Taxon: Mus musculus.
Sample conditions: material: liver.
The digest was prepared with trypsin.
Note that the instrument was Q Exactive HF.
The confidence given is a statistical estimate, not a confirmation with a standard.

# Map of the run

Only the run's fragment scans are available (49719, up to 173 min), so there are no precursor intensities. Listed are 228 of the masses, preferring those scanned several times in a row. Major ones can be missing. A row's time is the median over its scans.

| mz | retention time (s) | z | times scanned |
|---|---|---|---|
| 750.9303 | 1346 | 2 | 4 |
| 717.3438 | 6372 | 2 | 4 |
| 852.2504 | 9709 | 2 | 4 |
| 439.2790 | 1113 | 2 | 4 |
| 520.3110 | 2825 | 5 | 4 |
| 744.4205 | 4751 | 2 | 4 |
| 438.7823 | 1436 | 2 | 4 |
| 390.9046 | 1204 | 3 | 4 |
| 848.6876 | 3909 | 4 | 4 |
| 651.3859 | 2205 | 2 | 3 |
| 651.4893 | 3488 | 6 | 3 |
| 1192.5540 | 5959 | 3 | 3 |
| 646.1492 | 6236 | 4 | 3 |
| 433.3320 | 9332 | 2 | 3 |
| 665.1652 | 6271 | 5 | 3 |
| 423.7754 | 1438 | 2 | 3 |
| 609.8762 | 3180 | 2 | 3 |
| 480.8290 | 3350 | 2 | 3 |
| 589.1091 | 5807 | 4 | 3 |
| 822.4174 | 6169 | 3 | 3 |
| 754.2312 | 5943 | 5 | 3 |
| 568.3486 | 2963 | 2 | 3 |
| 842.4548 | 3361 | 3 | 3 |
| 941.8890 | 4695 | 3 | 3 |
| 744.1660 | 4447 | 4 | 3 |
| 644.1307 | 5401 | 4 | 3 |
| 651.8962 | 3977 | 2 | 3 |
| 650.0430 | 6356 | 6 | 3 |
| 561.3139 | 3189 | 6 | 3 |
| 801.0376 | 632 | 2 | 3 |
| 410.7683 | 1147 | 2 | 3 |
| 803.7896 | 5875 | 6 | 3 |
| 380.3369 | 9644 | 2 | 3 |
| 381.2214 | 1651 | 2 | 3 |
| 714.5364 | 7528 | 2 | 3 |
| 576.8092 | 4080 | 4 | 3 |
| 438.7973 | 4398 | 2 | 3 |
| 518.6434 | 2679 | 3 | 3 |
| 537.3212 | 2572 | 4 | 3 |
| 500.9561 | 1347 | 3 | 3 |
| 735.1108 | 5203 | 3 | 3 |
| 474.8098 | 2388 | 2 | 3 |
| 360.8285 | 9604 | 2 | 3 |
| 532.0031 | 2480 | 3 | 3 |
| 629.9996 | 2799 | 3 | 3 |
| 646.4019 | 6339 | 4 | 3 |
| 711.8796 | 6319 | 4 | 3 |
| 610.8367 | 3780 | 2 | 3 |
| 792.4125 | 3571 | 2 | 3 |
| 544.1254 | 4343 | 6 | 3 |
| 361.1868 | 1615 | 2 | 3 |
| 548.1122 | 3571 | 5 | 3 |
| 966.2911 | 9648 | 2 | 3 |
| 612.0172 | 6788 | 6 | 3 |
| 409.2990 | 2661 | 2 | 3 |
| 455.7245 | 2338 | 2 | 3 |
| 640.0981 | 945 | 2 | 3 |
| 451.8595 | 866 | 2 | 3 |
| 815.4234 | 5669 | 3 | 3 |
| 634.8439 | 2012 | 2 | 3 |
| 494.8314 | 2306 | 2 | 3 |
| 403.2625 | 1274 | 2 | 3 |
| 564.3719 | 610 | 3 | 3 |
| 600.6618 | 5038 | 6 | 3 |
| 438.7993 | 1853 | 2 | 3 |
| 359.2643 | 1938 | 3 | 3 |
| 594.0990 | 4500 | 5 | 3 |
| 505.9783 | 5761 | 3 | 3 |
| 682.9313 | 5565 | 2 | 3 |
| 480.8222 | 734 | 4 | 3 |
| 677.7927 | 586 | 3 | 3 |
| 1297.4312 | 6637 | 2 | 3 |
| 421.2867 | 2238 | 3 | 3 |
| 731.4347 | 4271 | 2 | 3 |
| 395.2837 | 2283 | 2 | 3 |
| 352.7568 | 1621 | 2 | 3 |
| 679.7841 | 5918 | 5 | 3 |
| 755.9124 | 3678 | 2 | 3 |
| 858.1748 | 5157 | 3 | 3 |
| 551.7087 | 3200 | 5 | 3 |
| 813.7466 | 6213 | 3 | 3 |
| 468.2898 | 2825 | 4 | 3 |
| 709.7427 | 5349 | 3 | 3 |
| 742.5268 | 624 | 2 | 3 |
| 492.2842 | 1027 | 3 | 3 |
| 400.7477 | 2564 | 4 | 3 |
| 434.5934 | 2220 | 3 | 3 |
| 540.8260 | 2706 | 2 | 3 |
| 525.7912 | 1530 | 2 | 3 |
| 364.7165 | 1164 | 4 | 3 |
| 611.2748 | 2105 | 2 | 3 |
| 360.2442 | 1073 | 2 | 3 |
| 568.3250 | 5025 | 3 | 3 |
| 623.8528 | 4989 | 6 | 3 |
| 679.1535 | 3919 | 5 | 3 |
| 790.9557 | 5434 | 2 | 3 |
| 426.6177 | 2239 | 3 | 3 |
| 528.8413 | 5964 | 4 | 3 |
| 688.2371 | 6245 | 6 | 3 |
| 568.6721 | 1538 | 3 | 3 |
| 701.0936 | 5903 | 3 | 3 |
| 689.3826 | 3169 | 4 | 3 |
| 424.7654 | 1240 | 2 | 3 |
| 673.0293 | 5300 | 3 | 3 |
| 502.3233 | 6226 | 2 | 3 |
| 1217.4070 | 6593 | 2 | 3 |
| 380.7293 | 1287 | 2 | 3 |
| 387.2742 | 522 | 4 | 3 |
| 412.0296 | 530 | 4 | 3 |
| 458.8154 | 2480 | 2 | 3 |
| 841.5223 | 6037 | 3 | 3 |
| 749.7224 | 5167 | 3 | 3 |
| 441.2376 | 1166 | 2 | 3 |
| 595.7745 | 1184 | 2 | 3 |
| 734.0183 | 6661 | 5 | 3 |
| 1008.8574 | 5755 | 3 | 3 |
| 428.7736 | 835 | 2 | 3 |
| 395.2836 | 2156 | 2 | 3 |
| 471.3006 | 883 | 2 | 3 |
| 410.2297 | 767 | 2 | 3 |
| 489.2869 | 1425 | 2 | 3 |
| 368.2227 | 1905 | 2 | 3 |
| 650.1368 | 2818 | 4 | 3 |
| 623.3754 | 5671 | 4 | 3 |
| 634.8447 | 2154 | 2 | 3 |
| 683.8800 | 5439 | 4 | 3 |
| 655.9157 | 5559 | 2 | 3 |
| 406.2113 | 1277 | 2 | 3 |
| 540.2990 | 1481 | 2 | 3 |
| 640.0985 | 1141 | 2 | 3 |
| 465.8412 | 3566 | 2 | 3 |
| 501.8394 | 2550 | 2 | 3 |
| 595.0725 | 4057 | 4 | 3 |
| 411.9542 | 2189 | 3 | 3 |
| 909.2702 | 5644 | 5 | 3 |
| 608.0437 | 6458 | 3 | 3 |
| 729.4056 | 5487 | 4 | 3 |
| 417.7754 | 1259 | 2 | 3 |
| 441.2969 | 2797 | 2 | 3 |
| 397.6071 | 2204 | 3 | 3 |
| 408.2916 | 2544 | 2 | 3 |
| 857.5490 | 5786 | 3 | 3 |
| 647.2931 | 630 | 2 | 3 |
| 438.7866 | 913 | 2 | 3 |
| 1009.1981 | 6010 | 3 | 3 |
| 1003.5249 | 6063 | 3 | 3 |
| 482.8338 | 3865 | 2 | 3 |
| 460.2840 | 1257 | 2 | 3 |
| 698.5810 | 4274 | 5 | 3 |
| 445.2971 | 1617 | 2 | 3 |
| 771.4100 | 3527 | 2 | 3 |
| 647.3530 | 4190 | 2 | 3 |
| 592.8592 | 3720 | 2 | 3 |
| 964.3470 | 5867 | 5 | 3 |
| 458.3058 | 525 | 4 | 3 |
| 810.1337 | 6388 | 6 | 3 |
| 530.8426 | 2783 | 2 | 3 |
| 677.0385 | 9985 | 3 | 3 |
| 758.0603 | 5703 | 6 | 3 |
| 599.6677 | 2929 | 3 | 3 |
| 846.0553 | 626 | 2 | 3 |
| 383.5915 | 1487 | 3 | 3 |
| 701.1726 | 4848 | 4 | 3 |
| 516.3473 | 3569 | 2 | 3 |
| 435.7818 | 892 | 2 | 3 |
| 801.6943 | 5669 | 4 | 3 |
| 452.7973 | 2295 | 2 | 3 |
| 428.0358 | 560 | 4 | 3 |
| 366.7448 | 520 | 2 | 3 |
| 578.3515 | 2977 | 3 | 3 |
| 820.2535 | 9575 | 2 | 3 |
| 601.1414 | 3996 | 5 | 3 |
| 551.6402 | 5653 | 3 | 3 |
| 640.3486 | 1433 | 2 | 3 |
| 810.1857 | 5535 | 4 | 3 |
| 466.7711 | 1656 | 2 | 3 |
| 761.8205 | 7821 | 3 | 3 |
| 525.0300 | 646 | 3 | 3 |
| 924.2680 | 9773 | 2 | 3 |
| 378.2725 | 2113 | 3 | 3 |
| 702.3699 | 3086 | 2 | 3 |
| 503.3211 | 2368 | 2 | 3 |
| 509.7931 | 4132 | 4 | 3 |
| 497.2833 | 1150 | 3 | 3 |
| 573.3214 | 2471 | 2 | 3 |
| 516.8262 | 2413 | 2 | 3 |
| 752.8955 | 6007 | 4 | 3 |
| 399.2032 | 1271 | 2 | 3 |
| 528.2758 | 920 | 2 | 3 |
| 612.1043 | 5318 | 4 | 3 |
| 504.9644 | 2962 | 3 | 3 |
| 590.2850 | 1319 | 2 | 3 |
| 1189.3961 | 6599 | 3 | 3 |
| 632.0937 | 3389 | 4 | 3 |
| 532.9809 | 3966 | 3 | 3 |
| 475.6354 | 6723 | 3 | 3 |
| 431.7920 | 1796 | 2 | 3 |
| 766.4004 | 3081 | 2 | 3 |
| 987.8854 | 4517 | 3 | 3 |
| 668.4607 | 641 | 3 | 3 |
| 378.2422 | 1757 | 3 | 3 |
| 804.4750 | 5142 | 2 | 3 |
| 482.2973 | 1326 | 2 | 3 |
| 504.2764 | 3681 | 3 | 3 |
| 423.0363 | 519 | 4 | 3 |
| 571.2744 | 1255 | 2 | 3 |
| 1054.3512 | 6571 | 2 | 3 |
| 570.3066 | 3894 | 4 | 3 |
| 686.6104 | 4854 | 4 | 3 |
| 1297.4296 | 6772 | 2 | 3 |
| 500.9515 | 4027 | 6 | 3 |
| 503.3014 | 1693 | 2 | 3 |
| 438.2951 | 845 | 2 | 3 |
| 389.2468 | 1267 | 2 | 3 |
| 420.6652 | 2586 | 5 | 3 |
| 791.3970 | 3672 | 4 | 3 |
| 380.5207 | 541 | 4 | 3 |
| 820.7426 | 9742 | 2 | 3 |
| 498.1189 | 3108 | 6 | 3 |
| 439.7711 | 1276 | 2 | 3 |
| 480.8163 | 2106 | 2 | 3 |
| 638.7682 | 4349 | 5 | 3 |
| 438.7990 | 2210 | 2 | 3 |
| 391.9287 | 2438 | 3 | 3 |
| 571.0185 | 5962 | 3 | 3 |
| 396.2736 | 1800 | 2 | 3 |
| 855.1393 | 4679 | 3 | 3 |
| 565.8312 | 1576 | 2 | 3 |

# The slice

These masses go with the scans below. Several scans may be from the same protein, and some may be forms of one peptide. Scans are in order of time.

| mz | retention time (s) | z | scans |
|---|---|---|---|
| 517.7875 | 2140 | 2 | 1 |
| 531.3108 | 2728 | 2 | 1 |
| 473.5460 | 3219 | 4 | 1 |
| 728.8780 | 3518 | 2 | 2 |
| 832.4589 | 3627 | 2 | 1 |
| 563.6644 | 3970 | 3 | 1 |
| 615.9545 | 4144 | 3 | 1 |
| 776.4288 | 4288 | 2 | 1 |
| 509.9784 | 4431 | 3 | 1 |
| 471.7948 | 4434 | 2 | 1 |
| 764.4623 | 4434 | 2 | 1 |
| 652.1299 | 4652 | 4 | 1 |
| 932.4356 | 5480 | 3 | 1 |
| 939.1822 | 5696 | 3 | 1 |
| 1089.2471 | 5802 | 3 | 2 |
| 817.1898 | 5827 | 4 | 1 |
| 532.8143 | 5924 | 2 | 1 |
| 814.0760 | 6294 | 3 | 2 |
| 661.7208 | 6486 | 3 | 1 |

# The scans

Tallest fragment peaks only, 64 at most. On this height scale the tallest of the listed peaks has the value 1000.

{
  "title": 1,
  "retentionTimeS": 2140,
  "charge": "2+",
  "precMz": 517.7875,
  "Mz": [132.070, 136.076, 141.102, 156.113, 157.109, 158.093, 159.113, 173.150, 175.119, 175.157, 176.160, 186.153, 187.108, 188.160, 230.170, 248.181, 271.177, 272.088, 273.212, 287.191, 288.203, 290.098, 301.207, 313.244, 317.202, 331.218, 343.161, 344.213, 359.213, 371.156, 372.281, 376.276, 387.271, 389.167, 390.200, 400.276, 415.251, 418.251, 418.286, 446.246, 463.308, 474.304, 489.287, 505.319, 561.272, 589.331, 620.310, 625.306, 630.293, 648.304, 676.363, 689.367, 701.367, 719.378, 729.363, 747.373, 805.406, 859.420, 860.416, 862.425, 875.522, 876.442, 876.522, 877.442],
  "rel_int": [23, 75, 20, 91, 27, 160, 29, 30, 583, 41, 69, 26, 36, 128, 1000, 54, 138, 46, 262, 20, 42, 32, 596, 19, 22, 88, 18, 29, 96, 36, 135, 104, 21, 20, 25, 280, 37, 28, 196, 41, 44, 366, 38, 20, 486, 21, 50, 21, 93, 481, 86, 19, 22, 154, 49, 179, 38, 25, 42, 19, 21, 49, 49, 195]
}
Proposed peptide: [+229.1629]-ESDSVLR [near certain]
Protein: Aspartate aminotransferase, cytoplasmic (Got1, P05201)
Peak annotations:
| m/z | ion |
|---|---|
| 175.119 | y1 |
| 288.203 | y2 |
| 387.271 | y3 |
| 474.304 | y4 |
| 589.331 | y5 |
| 676.363 | y6 |
| 359.213 | b1 |
| 446.246 | b2 |
| 561.272 | b3 |
| 648.304 | b4 |
| 747.373 | b5 |
| 157.109 | y1-H2O |
| 158.093 | y1-NH3 |
| 271.177 | y2-NH3 |
| 630.293 | b4-H2O |
| 729.363 | b5-H2O |
| 331.218 | a1 |
| 418.251 | a2 |
| 620.310 | a4 |
| 719.378 | a5 |
| 159.113 | internal SV-CO |
| 187.108 | internal SV |
| 272.088 | internal SDS-H2O |
| 290.098 | internal SDS |
| 389.167 | internal SDSV |
| 230.170 | cleaved tag |

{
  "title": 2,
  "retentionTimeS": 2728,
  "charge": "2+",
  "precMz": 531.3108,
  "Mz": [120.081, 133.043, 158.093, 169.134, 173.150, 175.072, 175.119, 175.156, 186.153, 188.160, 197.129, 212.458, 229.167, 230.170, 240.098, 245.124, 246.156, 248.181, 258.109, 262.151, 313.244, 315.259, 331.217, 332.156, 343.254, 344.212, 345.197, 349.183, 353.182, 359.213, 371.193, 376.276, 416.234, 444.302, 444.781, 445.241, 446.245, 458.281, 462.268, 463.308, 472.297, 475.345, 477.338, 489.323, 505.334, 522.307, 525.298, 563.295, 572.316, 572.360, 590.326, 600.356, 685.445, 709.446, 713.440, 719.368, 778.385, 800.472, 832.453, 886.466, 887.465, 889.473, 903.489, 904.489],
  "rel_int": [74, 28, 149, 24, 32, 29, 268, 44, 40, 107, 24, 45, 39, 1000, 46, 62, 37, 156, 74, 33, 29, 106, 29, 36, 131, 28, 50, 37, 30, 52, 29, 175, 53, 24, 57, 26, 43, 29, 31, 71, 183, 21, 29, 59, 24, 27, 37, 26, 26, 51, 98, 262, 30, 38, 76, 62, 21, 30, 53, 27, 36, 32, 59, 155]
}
Proposed peptide: [+229.1629]-IEQLSSR [near certain]
Protein: Endoribonuclease LACTB2 (Lactb2, Q99KR3)
Peak annotations:
| m/z | ion |
|---|---|
| 175.119 | y1 |
| 262.151 | y2 |
| 349.183 | y3 |
| 462.268 | y4 |
| 590.326 | y5 |
| 719.368 | y6 |
| 343.254 | b1 |
| 472.297 | b2 |
| 600.356 | b3 |
| 713.440 | b4 |
| 800.472 | b5 |
| 158.093 | y1-NH3 |
| 245.124 | y2-NH3 |
| 332.156 | y3-NH3 |
| 445.241 | y4-NH3 |
| 572.316 | y5-H2O |
| 315.259 | a1 |
| 444.302 | a2 |
| 572.360 | a3 |
| 685.445 | a4 |
| 522.307 | parent-H2O^2 |
| 353.182 | internal EQL-H2O |
| 371.193 | internal EQL |
| 230.170 | cleaved tag |

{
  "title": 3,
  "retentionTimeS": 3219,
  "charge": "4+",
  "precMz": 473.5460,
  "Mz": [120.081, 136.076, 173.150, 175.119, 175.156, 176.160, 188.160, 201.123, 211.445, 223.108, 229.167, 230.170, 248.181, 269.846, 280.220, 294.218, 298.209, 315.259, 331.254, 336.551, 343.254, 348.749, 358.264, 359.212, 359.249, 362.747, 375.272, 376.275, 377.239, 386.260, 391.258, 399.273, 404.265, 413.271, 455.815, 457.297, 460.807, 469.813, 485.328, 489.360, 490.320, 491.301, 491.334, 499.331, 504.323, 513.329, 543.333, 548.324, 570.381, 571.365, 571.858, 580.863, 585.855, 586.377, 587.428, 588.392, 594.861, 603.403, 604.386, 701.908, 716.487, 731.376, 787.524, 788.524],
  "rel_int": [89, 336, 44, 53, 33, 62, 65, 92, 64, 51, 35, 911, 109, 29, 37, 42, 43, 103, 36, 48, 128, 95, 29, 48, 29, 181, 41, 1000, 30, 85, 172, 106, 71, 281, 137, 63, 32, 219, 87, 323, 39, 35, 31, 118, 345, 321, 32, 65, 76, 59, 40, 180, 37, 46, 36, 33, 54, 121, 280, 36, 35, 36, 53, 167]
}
Proposed peptide: [+229.1629]-K[+229.1629]HTLSYVDIK[+229.1629] [near certain]
Protein: Succinate dehydrogenase [ubiquinone] flavoprotein subunit, mitochondrial (Sdha, Q8K2B3)
Peak annotations:
| m/z | ion |
|---|---|
| 376.275 | y1 |
| 489.360 | y2 |
| 604.386 | y3 |
| 587.428 | b1 |
| 294.218 | b1^2 |
| 362.747 | b2^2 |
| 413.271 | b3^2 |
| 469.813 | b4^2 |
| 513.329 | b5^2 |
| 594.861 | b6^2 |
| 701.908 | b8^2 |
| 358.264 | y1-H2O |
| 359.249 | y1-NH3 |
| 586.377 | y3-H2O |
| 404.265 | b3-H2O^2 |
| 460.807 | b4-H2O^2 |
| 504.323 | b5-H2O^2 |
| 585.855 | b6-H2O^2 |
| 201.123 | internal LS |
| 136.076 | Imm-Y |
| 230.170 | cleaved tag |

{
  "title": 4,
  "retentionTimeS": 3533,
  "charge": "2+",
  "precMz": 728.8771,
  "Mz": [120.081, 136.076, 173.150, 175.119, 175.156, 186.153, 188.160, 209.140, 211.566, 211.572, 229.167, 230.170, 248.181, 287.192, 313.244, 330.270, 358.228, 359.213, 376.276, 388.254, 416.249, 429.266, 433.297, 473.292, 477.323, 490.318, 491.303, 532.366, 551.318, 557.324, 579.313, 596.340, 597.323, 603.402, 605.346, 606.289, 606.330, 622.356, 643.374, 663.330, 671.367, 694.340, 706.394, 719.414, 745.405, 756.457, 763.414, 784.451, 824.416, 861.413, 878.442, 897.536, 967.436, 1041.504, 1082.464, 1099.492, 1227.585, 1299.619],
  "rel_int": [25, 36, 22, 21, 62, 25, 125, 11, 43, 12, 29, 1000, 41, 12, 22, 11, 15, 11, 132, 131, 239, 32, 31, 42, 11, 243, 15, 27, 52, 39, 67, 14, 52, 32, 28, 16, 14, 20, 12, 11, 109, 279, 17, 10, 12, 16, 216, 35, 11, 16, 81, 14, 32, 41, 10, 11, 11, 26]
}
Proposed peptide: [+229.1629]-WYN[+0.9840]GTDNK[+229.1629] [near certain]
Protein: Aspartate aminotransferase, cytoplasmic (Got1, P05201)
Peak annotations:
| m/z | ion |
|---|---|
| 376.276 | y1 |
| 490.318 | y2 |
| 605.346 | y3 |
| 706.394 | y4 |
| 763.414 | y5 |
| 878.442 | y6 |
| 1041.504 | y7 |
| 416.249 | b1 |
| 579.313 | b2 |
| 694.340 | b3 |
| 967.436 | b6 |
| 473.292 | y2-NH3 |
| 745.405 | y5-H2O |
| 861.413 | y6-NH3 |
| 388.254 | a1 |
| 551.318 | a2 |
| 136.076 | Imm-Y |
| 230.170 | cleaved tag |

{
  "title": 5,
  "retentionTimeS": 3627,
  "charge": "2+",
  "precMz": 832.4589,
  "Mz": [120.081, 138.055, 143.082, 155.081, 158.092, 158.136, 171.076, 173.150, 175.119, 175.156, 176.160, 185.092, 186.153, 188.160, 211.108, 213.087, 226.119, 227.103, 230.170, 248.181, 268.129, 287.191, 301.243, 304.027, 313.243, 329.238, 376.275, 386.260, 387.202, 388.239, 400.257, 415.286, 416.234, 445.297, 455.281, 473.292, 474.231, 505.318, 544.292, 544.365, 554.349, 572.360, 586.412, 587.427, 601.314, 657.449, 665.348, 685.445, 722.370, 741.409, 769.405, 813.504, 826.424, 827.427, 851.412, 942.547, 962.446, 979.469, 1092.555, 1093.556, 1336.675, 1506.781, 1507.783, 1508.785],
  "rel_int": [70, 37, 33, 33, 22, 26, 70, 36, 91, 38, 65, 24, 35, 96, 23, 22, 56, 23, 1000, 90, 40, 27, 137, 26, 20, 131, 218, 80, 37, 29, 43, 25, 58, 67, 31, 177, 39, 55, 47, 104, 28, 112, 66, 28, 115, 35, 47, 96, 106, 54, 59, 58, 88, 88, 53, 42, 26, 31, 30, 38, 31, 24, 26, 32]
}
Proposed peptide: [+229.1629]-VGSVLQEGC[+57.0215]EK[+229.1629] [near certain]
Protein: Succinate dehydrogenase [ubiquinone] flavoprotein subunit, mitochondrial (Sdha, Q8K2B3)
Peak annotations:
| m/z | ion |
|---|---|
| 376.275 | y1 |
| 505.318 | y2 |
| 665.348 | y3 |
| 722.370 | y4 |
| 851.412 | y5 |
| 979.469 | y6 |
| 1092.555 | y7 |
| 329.238 | b1 |
| 386.260 | b2 |
| 473.292 | b3 |
| 572.360 | b4 |
| 685.445 | b5 |
| 813.504 | b6 |
| 942.547 | b7 |
| 962.446 | y6-NH3 |
| 455.281 | b3-H2O |
| 554.349 | b4-H2O |
| 301.243 | a1 |
| 445.297 | a3 |
| 544.365 | a4 |
| 657.449 | a5 |
| 230.170 | cleaved tag |
| 1093.556 | y7 isotope |

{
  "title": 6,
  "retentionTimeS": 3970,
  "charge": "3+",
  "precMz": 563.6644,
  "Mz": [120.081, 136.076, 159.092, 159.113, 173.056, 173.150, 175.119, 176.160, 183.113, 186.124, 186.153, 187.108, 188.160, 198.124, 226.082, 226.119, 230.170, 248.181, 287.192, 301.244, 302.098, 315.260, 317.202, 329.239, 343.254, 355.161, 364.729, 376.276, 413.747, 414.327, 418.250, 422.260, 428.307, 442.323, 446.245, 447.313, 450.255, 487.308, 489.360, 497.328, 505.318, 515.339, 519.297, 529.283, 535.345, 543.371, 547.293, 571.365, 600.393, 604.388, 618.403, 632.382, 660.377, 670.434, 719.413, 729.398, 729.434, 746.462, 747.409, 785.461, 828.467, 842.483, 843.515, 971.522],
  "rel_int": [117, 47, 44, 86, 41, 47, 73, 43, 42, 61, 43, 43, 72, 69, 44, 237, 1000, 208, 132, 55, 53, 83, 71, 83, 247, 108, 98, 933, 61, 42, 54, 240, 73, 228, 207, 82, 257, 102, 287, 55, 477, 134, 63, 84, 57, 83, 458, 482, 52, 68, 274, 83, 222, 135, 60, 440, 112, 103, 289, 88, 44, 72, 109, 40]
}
Proposed peptide: [+229.1629]-SETISVPQEIK[+229.1629] [near certain]
Protein: Molybdopterin synthase sulfur carrier subunit (Mocs2, Q9Z224)
Peak annotations:
| m/z | ion |
|---|---|
| 376.276 | y1 |
| 489.360 | y2 |
| 618.403 | y3 |
| 746.462 | y4 |
| 843.515 | y5 |
| 422.260 | y5^2 |
| 317.202 | b1 |
| 446.245 | b2 |
| 547.293 | b3 |
| 660.377 | b4 |
| 747.409 | b5 |
| 600.393 | y3-H2O |
| 729.434 | y4-NH3 |
| 364.729 | y4-H2O^2 |
| 413.747 | y5-NH3^2 |
| 529.283 | b3-H2O |
| 729.398 | b5-H2O |
| 828.467 | b6-H2O |
| 418.250 | a2 |
| 519.297 | a3 |
| 632.382 | a4 |
| 719.413 | a5 |
| 159.113 | internal SV-CO |
| 187.108 | internal SV |
| 198.124 | internal PQ-CO |
| 226.119 | internal PQ |
| 355.161 | internal PQE |
| 230.170 | cleaved tag |

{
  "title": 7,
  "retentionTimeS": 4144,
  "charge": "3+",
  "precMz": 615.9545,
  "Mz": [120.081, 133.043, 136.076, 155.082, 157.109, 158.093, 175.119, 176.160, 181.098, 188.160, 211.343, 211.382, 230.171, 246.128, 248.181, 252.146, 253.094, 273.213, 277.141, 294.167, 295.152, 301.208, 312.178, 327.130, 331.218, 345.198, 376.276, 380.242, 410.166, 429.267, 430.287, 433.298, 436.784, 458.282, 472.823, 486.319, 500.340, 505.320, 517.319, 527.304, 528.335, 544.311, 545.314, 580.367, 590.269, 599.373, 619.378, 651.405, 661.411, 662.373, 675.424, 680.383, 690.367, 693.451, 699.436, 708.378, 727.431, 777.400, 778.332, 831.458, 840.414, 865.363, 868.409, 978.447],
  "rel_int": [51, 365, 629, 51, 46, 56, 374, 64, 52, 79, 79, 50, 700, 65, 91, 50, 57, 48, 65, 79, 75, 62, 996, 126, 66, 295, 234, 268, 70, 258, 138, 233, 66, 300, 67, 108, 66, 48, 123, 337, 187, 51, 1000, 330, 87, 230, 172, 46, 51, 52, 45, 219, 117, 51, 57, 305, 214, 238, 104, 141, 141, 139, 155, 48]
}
Proposed peptide: [+229.1629]-DLSYC[+57.0215]LSGMYDHR [near certain]
Protein: Heterogeneous nuclear ribonucleoprotein F (Hnrnpf, Q9Z2X1)
Peak annotations:
| m/z | ion |
|---|---|
| 175.119 | y1 |
| 312.178 | y2 |
| 590.269 | y4 |
| 778.332 | y6 |
| 865.363 | y7 |
| 978.447 | y8 |
| 345.198 | b1 |
| 458.282 | b2 |
| 545.314 | b3 |
| 708.378 | b4 |
| 868.409 | b5 |
| 157.109 | y1-H2O |
| 158.093 | y1-NH3 |
| 294.167 | y2-H2O |
| 295.152 | y2-NH3 |
| 527.304 | b3-H2O |
| 690.367 | b4-H2O |
| 430.287 | a2 |
| 517.319 | a3 |
| 680.383 | a4 |
| 840.414 | a5 |
| 253.094 | internal DH |
| 133.043 | Imm-C(cam) |
| 136.076 | Imm-Y |
| 230.171 | cleaved tag |
Probably mixed in: [+229.1629]-AQVAQPGGDTIFGK[+229.1629] (3+, m/z 616.35): y1 376.276, b2 429.267, y2 433.298, b3 528.335, y3 580.367, b4 599.373, y4 693.451, b5 727.431

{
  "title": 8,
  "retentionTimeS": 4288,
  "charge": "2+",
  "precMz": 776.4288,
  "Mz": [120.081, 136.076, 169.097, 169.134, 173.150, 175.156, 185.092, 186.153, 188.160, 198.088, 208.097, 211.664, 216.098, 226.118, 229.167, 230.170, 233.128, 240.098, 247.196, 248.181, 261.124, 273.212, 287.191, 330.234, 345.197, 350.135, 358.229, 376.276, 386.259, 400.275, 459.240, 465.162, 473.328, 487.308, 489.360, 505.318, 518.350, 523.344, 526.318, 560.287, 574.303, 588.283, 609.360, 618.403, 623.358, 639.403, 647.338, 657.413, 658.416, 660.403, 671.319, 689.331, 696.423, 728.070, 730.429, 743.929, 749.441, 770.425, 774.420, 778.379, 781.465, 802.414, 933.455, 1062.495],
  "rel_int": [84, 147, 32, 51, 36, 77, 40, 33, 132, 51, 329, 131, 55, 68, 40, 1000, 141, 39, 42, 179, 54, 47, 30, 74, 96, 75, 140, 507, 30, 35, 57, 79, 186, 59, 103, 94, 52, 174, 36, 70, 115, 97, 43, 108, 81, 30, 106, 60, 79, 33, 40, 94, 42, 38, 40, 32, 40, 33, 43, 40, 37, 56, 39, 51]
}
Proposed peptide: unassigned

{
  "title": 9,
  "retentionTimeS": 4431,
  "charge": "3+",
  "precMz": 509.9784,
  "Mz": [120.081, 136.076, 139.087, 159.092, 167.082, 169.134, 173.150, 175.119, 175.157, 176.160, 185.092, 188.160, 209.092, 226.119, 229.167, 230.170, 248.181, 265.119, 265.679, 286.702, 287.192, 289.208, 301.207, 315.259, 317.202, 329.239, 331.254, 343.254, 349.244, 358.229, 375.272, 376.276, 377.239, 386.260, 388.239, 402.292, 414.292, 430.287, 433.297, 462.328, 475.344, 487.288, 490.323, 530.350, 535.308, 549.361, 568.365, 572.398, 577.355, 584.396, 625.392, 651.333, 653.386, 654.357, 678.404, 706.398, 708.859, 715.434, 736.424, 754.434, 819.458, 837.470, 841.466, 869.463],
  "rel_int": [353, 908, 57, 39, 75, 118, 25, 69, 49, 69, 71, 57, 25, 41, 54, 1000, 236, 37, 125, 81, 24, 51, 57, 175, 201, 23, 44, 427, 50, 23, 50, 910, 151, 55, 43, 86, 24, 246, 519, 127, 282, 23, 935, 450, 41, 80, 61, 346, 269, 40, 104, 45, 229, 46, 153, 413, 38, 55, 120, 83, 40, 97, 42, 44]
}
Proposed peptide: [+229.1629]-IFYTTTPVK[+229.1629] [near certain]
Protein: Endoribonuclease LACTB2 (Lactb2, Q99KR3)
Peak annotations:
| m/z | ion |
|---|---|
| 376.276 | y1 |
| 475.344 | y2 |
| 572.398 | y3 |
| 286.702 | y3^2 |
| 343.254 | b1 |
| 490.323 | b2 |
| 653.386 | b3 |
| 754.434 | b4 |
| 736.424 | b4-H2O |
| 837.470 | b5-H2O |
| 315.259 | a1 |
| 462.328 | a2 |
| 625.392 | a3 |
| 265.119 | internal YT |
| 120.081 | Imm-F |
| 136.076 | Imm-Y |
| 230.170 | cleaved tag |

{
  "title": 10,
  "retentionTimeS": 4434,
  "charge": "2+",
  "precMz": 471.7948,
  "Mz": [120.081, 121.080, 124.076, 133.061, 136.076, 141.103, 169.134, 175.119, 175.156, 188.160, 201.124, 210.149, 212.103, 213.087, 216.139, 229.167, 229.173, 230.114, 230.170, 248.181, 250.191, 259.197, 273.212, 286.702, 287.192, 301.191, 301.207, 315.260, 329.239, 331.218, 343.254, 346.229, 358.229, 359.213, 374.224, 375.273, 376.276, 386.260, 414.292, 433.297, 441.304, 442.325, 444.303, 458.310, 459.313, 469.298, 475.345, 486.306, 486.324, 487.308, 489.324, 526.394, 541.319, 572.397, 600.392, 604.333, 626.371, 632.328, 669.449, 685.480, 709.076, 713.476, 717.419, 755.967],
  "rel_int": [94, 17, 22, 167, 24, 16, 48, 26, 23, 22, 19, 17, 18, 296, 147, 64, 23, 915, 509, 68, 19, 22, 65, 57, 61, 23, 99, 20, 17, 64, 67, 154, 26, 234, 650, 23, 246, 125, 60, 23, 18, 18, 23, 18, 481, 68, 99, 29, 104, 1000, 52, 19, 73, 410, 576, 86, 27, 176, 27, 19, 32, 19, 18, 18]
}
Proposed peptide: [+229.1629]-GSILIPN [near certain]
Protein: Cytochrome P450 2D10 (Cyp2d10, P24456)
Peak annotations:
| m/z | ion |
|---|---|
| 133.061 | y1 |
| 230.114 | y2 |
| 287.192 | b1 |
| 374.224 | b2 |
| 487.308 | b3 |
| 600.392 | b4 |
| 713.476 | b5 |
| 212.103 | y2-H2O |
| 213.087 | y2-NH3 |
| 469.298 | b3-H2O |
| 259.197 | a1 |
| 346.229 | a2 |
| 459.313 | a3 |
| 572.397 | a4 |
| 685.480 | a5 |
| 201.124 | internal SI |
| 230.170 | cleaved tag |

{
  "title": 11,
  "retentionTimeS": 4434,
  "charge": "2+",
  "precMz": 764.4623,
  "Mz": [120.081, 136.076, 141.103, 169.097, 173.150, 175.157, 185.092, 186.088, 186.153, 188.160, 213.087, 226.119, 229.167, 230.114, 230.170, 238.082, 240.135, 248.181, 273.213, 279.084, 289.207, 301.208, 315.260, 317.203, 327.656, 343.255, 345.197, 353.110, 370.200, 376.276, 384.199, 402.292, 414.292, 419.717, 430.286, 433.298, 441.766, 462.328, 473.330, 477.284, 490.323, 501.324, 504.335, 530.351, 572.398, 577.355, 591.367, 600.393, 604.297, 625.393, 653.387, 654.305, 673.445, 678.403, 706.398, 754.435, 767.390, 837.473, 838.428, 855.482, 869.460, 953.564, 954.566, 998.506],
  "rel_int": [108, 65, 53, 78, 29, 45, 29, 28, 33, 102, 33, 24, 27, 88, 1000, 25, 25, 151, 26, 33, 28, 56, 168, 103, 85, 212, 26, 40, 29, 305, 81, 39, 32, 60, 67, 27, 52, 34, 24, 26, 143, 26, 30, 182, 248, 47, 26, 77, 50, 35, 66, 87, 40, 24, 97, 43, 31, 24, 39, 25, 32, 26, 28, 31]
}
Same neutral mass as scan 9, at another charge and at about the same time. Recurring here: that scan's b1, b2, b3, b4, y1 and y3.
Proposed peptide: [+229.1629]-IFYTTTPVK[+229.1629] [near certain]
Protein: Endoribonuclease LACTB2 (Lactb2, Q99KR3)
Peak annotations:
| m/z | ion |
|---|---|
| 376.276 | y1 |
| 572.398 | y3 |
| 673.445 | y4 |
| 343.255 | b1 |
| 490.323 | b2 |
| 653.387 | b3 |
| 754.435 | b4 |
| 855.482 | b5 |
| 837.473 | b5-H2O |
| 315.260 | a1 |
| 462.328 | a2 |
| 625.393 | a3 |
| 120.081 | Imm-F |
| 136.076 | Imm-Y |
| 230.170 | cleaved tag |

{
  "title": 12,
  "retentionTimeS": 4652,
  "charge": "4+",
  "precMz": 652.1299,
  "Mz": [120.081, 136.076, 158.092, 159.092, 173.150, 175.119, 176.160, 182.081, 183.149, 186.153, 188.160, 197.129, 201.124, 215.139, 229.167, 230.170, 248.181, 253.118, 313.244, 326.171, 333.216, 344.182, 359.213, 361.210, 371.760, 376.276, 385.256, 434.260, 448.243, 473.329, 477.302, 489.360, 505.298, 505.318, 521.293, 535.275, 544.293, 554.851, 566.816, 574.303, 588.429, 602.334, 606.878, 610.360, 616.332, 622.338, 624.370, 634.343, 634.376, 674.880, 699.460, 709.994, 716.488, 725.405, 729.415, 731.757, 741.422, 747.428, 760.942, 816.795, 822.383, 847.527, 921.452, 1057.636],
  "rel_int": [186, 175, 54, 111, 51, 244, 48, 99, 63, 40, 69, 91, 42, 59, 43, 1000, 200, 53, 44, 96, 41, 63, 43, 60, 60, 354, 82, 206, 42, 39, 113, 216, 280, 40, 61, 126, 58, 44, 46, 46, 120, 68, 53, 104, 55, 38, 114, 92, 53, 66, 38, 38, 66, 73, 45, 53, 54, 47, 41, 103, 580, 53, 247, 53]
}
Proposed peptide: [+229.1629]-MSSVLK[+229.1629]DETVWEK[+229.1629]PLR [near certain]
Protein: Cytochrome P450 2D10 (Cyp2d10, P24456) (or a close relative)
Peak annotations:
| m/z | ion |
|---|---|
| 175.119 | y1 |
| 385.256 | y3 |
| 371.760 | y4^2 |
| 1057.636 | y6 |
| 361.210 | b1 |
| 448.243 | b2 |
| 535.275 | b3 |
| 634.343 | b4 |
| 747.428 | b5 |
| 610.360 | b7^2 |
| 674.880 | b8^2 |
| 725.405 | b9^2 |
| 158.092 | y1-NH3 |
| 616.332 | b4-H2O |
| 729.415 | b5-H2O |
| 333.216 | a1 |
| 602.334 | internal K[+229.1629]DE |
| 159.092 | Imm-W |
| 230.170 | cleaved tag |

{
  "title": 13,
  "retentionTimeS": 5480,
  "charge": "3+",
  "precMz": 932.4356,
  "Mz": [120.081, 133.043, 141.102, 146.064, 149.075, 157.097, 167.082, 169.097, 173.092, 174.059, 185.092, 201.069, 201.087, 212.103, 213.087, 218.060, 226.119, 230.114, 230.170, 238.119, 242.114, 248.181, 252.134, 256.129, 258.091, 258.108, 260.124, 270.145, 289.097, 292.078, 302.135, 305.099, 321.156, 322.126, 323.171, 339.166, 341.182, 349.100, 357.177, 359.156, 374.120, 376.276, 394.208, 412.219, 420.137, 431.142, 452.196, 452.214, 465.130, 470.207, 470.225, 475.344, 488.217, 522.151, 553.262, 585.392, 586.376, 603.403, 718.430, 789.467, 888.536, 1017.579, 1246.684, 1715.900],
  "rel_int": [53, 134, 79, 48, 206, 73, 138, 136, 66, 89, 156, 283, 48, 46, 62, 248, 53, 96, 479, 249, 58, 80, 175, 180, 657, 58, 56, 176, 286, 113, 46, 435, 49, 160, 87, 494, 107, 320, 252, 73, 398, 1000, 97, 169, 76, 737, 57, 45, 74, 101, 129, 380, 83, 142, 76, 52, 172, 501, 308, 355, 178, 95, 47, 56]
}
Proposed peptide: [+42.0106]-MMC[+57.0215]GAPSATMPATAETQEVADQVK[+229.1629] [near certain]
Protein: Cystatin-B (Cstb, Q62426)
Peak annotations:
| m/z | ion |
|---|---|
| 376.276 | y1 |
| 475.344 | y2 |
| 603.403 | y3 |
| 718.430 | y4 |
| 789.467 | y5 |
| 888.536 | y6 |
| 1017.579 | y7 |
| 1246.684 | y9 |
| 1715.900 | y14 |
| 174.059 | b1 |
| 305.099 | b2 |
| 465.130 | b3 |
| 522.151 | b4 |
| 585.392 | y3-H2O |
| 586.376 | y3-NH3 |
| 146.064 | a1 |
| 226.119 | internal GAP |
| 238.119 | internal APS-H2O |
| 242.114 | internal SAT-H2O |
| 252.134 | internal PAT-H2O |
| 256.129 | internal APS |
| 260.124 | internal SAT |
| 270.145 | internal PAT |
| 289.097 | internal C[+57.0215]GA |
| 302.135 | internal TAE |
| 339.166 | internal QEV-H2O |
| 341.182 | internal PATA |
| 349.100 | internal MC[+57.0215]G |
| 357.177 | internal QEV |
| 359.156 | internal ETQ |
| 420.137 | internal MC[+57.0215]GA |
| 470.225 | internal PATAE |
| 488.217 | internal PSATM |
| 133.043 | Imm-C(cam) |
| 230.170 | cleaved tag |

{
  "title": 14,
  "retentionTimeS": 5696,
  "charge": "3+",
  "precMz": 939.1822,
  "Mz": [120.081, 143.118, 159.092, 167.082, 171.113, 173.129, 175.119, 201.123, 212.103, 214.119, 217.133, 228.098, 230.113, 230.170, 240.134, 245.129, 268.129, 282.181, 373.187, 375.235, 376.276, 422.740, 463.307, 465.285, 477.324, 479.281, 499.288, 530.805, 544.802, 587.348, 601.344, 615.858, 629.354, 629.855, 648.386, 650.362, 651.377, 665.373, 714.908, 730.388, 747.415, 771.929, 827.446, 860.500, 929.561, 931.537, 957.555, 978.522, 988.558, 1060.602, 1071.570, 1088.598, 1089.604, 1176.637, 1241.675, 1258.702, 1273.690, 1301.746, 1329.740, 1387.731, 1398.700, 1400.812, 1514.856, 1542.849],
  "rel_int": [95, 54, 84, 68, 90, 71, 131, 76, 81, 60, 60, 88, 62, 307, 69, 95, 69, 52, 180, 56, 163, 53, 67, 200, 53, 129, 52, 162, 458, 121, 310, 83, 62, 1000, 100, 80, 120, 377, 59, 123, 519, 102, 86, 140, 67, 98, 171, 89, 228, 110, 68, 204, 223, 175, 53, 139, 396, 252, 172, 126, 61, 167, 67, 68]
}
Proposed peptide: [+229.1629]-IREESLMLGAVNPSTGALPFQSLR [near certain]
Protein: Guanidino acid hydrolase, mitochondrial (Agmat, A2AS89)
Peak annotations:
| m/z | ion |
|---|---|
| 175.119 | y1 |
| 375.235 | y3 |
| 650.362 | y5 |
| 747.415 | y6 |
| 860.500 | y7 |
| 931.537 | y8 |
| 988.558 | y9 |
| 1089.604 | y10 |
| 1176.637 | y11 |
| 1273.690 | y12 |
| 1387.731 | y13 |
| 422.740 | b5^2 |
| 957.555 | b6 |
| 479.281 | b6^2 |
| 1088.598 | b7 |
| 544.802 | b7^2 |
| 601.344 | b8^2 |
| 1258.702 | b9 |
| 629.855 | b9^2 |
| 1329.740 | b10 |
| 665.373 | b10^2 |
| 714.908 | b11^2 |
| 1542.849 | b12 |
| 771.929 | b12^2 |
| 978.522 | b17^2 |
| 730.388 | y6-NH3 |
| 827.446 | b5-NH3 |
| 1071.570 | b7-NH3 |
| 1241.675 | b9-NH3 |
| 929.561 | a6 |
| 1060.602 | a7 |
| 1301.746 | a10 |
| 1514.856 | a12 |
| 143.118 | internal LG-CO |
| 171.113 | internal LG |
| 173.129 | internal SL-CO |
| 201.123 | internal SL |
| 212.103 | internal NP |
| 214.119 | internal VN |
| 217.133 | internal PF-CO |
| 230.113 | internal TGA |
| 245.129 | internal PF |
| 282.181 | internal ALP |
| 373.187 | internal PFQ |
| 120.081 | Imm-F |
| 230.170 | cleaved tag |

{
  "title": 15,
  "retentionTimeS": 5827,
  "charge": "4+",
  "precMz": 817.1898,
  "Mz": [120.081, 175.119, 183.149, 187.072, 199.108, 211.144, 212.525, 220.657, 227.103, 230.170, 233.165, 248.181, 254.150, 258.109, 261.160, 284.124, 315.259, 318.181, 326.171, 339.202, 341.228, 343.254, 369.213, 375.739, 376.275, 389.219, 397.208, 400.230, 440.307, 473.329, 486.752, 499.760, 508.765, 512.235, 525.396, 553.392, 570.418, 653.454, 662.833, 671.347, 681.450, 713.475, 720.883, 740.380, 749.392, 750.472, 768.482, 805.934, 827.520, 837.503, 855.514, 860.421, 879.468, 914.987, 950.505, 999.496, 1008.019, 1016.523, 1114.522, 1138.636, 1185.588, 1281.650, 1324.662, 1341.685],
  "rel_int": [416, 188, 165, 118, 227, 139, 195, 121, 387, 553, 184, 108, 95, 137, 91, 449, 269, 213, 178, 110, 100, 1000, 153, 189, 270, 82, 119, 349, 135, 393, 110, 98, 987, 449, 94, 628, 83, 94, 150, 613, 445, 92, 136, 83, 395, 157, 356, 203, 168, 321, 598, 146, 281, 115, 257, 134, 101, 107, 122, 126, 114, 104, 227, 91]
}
Proposed peptide: [+229.1629]-LPLQSSPEGLDAAFIGVPLDTGTSNRPGAR [near certain]
Protein: Guanidino acid hydrolase, mitochondrial (Agmat, A2AS89)
Peak annotations:
| m/z | ion |
|---|---|
| 175.119 | y1 |
| 400.230 | y4 |
| 1016.523 | y10 |
| 508.765 | y10^2 |
| 1341.685 | y13 |
| 671.347 | y13^2 |
| 720.883 | y14^2 |
| 749.392 | y15^2 |
| 805.934 | y16^2 |
| 879.468 | y17^2 |
| 914.987 | y18^2 |
| 950.505 | y19^2 |
| 1008.019 | y20^2 |
| 343.254 | b1 |
| 440.307 | b2 |
| 553.392 | b3 |
| 681.450 | b4 |
| 768.482 | b5 |
| 855.514 | b6 |
| 1138.636 | b9 |
| 740.380 | y7-NH3 |
| 999.496 | y10-NH3 |
| 499.760 | y10-H2O^2 |
| 1114.522 | y11-NH3 |
| 1324.662 | y13-NH3 |
| 662.833 | y13-NH3^2 |
| 750.472 | b5-H2O |
| 837.503 | b6-H2O |
| 315.259 | a1 |
| 525.396 | a3 |
| 653.454 | a4 |
| 827.520 | a6 |
| 183.149 | internal PL-CO |
| 187.072 | internal EG |
| 199.108 | internal PE-CO |
| 211.144 | internal PL |
| 227.103 | internal PE |
| 233.165 | internal FI-CO |
| 254.150 | internal GVP |
| 258.109 | internal DAA |
| 261.160 | internal FI |
| 284.124 | internal PEG |
| 318.181 | internal FIG |
| 326.171 | internal PLD |
| 339.202 | internal PLQ |
| 389.219 | internal AFIG |
| 397.208 | internal PEGL |
| 512.235 | internal PEGLD |
| 120.081 | Imm-F |
| 230.170 | cleaved tag |

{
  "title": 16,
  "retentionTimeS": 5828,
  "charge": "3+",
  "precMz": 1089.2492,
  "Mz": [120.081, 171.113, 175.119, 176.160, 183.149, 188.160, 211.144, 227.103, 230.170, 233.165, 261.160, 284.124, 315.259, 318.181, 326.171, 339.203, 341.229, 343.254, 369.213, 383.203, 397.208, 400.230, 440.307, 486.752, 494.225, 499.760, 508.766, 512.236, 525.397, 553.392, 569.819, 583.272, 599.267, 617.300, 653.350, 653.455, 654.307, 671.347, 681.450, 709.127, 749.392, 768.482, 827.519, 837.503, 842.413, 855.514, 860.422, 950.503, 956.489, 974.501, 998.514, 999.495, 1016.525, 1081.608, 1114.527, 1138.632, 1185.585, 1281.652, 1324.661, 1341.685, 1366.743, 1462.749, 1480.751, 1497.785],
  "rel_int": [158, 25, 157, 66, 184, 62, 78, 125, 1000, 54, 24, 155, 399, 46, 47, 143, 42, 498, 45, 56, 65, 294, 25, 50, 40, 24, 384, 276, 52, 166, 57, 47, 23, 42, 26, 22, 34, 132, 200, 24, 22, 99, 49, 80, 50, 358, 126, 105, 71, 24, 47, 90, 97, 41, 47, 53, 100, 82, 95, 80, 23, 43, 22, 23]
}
The same neutral mass as scan 15, in a different charge state and at about the same time. Shared peaks include scan 15's y1, y4, y10, y10^2, y13, y13^2, y15^2 and y19^2.
Proposed peptide: [+229.1629]-LPLQSSPEGLDAAFIGVPLDTGTSNRPGAR [very likely]
Protein: Guanidino acid hydrolase, mitochondrial (Agmat, A2AS89)
Peak annotations:
| m/z | ion |
|---|---|
| 175.119 | y1 |
| 400.230 | y4 |
| 1016.525 | y10 |
| 508.766 | y10^2 |
| 1341.685 | y13 |
| 671.347 | y13^2 |
| 1497.785 | y15 |
| 749.392 | y15^2 |
| 950.503 | y19^2 |
| 343.254 | b1 |
| 440.307 | b2 |
| 553.392 | b3 |
| 681.450 | b4 |
| 768.482 | b5 |
| 855.514 | b6 |
| 1081.608 | b8 |
| 1138.632 | b9 |
| 1366.743 | b11 |
| 383.203 | y4-NH3 |
| 653.350 | y6-NH3 |
| 998.514 | y10-H2O |
| 999.495 | y10-NH3 |
| 499.760 | y10-H2O^2 |
| 1114.527 | y11-NH3 |
| 1324.661 | y13-NH3 |
| 1480.751 | y15-NH3 |
| 837.503 | b6-H2O |
| 315.259 | a1 |
| 525.397 | a3 |
| 653.455 | a4 |
| 827.519 | a6 |
| 171.113 | internal GL |
| 183.149 | internal PL-CO |
| 211.144 | internal PL |
| 227.103 | internal PE |
| 233.165 | internal FI-CO |
| 261.160 | internal FI |
| 284.124 | internal PEG |
| 318.181 | internal FIG |
| 326.171 | internal PLD |
| 339.203 | internal PLQ |
| 397.208 | internal PEGL |
| 512.236 | internal PEGLD |
| 583.272 | internal PEGLDA |
| 120.081 | Imm-F |
| 230.170 | cleaved tag |

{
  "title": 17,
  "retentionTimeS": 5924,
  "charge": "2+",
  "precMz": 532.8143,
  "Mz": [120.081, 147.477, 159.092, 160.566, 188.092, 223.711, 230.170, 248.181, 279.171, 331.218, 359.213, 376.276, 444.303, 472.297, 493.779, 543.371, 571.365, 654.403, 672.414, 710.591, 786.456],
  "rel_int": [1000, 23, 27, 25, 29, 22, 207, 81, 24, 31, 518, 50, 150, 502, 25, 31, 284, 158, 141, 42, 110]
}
Proposed peptide: [+229.1629]-EIVTNFL [near certain]
Protein: ATP synthase F(1) complex subunit alpha, mitochondrial (Atp5f1a, Q03265)
Peak annotations:
| m/z | ion |
|---|---|
| 279.171 | y2 |
| 359.213 | b1 |
| 472.297 | b2 |
| 571.365 | b3 |
| 672.414 | b4 |
| 786.456 | b5 |
| 654.403 | b4-H2O |
| 331.218 | a1 |
| 444.303 | a2 |
| 543.371 | a3 |
| 120.081 | Imm-F |
| 230.170 | cleaved tag |

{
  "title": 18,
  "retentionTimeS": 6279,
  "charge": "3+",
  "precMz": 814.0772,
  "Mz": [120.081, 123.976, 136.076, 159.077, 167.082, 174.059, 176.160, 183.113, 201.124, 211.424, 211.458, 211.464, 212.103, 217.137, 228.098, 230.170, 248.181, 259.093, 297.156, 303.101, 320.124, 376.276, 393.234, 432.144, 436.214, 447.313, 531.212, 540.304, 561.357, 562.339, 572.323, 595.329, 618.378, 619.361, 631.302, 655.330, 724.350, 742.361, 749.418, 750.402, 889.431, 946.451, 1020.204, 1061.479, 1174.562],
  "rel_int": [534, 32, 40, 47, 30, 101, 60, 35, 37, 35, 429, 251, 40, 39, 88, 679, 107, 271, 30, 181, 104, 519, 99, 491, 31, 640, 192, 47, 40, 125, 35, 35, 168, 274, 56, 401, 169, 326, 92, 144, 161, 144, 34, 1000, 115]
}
Proposed peptide: no reliable match
Some peaks fit a peptide that may have been co-isolated: [+229.1629]-YFDSFGDLSSASAIMGNAK[+229.1629] (3+, m/z 813.75): y1 376.276, y2 447.313, b2 540.304, y3 561.357, y4 618.378, b3 655.330, b4 742.361, y5 749.418, b5 889.431, b6 946.451, b7 1061.479, b8 1174.562

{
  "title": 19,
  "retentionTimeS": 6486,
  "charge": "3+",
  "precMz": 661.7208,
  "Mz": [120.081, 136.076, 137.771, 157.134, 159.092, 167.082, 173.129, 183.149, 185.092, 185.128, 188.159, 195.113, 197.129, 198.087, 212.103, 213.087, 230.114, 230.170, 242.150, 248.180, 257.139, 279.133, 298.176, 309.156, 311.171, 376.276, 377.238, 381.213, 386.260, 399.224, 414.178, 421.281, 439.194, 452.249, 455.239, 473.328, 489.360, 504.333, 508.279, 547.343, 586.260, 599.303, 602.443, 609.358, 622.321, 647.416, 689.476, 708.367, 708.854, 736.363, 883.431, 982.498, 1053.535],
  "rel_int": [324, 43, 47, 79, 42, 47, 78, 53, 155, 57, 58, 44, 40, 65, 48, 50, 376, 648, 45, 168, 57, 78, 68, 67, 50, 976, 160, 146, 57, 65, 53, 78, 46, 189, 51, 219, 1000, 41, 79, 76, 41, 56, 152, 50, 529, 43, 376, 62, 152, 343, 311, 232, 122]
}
Proposed peptide: [+42.0106]-AALTAEHFVALQSLLK[+229.1629] [near certain]
Protein: COMM domain-containing protein 9 (Commd9, Q8K2Q0)
Peak annotations:
| m/z | ion |
|---|---|
| 376.276 | y1 |
| 489.360 | y2 |
| 602.443 | y3 |
| 689.476 | y4 |
| 185.092 | b2 |
| 298.176 | b3 |
| 399.224 | b4 |
| 599.303 | b6 |
| 736.363 | b7 |
| 883.431 | b8 |
| 982.498 | b9 |
| 1053.535 | b10 |
| 167.082 | b2-H2O |
| 381.213 | b4-H2O |
| 452.249 | b5-H2O |
| 708.367 | a7 |
| 157.134 | internal AL-CO |
| 185.128 | internal AL |
| 242.150 | internal LQ |
| 414.178 | internal EHF |
| 439.194 | internal TAEH |
| 455.239 | internal HFVA |
| 120.081 | Imm-F |
| 230.170 | cleaved tag |

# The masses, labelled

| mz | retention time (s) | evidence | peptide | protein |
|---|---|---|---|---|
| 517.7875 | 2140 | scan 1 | [+229.1629]-ESDSVLR | Got1 |
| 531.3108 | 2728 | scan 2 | [+229.1629]-IEQLSSR | Lactb2 |
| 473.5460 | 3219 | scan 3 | [+229.1629]-K[+229.1629]HTLSYVDIK[+229.1629] | Sdha |
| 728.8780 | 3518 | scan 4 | [+229.1629]-WYN[+0.9840]GTDNK[+229.1629] | Got1 |
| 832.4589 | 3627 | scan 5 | [+229.1629]-VGSVLQEGC[+57.0215]EK[+229.1629] | Sdha |
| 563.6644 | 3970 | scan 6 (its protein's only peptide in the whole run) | [+229.1629]-SETISVPQEIK[+229.1629] | Mocs2 (rests on one peptide) |
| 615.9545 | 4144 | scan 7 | [+229.1629]-DLSYC[+57.0215]LSGMYDHR | Hnrnpf |
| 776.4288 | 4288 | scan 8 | unknown | - |
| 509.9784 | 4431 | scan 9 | [+229.1629]-IFYTTTPVK[+229.1629] | Lactb2 |
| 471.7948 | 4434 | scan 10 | [+229.1629]-GSILIPN | Cyp2d10 |
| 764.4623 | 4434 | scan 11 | [+229.1629]-IFYTTTPVK[+229.1629] | Lactb2 |
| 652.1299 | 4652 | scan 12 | [+229.1629]-MSSVLK[+229.1629]DETVWEK[+229.1629]PLR | Cyp2d10 (or a close relative) |
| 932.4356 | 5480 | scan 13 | [+42.0106]-MMC[+57.0215]GAPSATMPATAETQEVADQVK[+229.1629] | Cstb |
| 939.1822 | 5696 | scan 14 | [+229.1629]-IREESLMLGAVNPSTGALPFQSLR | Agmat |
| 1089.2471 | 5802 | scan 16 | [+229.1629]-LPLQSSPEGLDAAFIGVPLDTGTSNRPGAR | Agmat |
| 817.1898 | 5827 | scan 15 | [+229.1629]-LPLQSSPEGLDAAFIGVPLDTGTSNRPGAR | Agmat |
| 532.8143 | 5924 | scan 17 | [+229.1629]-EIVTNFL | Atp5f1a |
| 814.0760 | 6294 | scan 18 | unknown | - |
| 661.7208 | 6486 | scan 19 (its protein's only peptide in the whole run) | [+42.0106]-AALTAEHFVALQSLLK[+229.1629] | Commd9 (rests on one peptide) |

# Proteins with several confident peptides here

- Scans 1 and 4: 2 peptides of Aspartate aminotransferase, cytoplasmic (Got1, P05201). These scans cover residues 123-130 and 277-283 of its 413 residues.
- Scans 2, 9 and 11: 2 peptides of Endoribonuclease LACTB2 (Lactb2, Q99KR3). These scans cover residues 8-14 and 274-282 of its 288 residues.
- Scans 3 and 5: 2 peptides of Succinate dehydrogenase [ubiquinone] flavoprotein subunit, mitochondrial (Sdha, Q8K2B3). These scans cover residues 528-538 and 624-633 of its 664 residues.
- Scans 10 and 12: 2 peptides of Cytochrome P450 2D10 (Cyp2d10, P24456). These scans cover residues 395-417 of its 504 residues. 1 of the peptides could also come from a close relative.
- Scans 14, 15 and 16: 2 peptides of Guanidino acid hydrolase, mitochondrial (Agmat, A2AS89). These scans cover residues 68-97 and 103-126 of its 358 residues.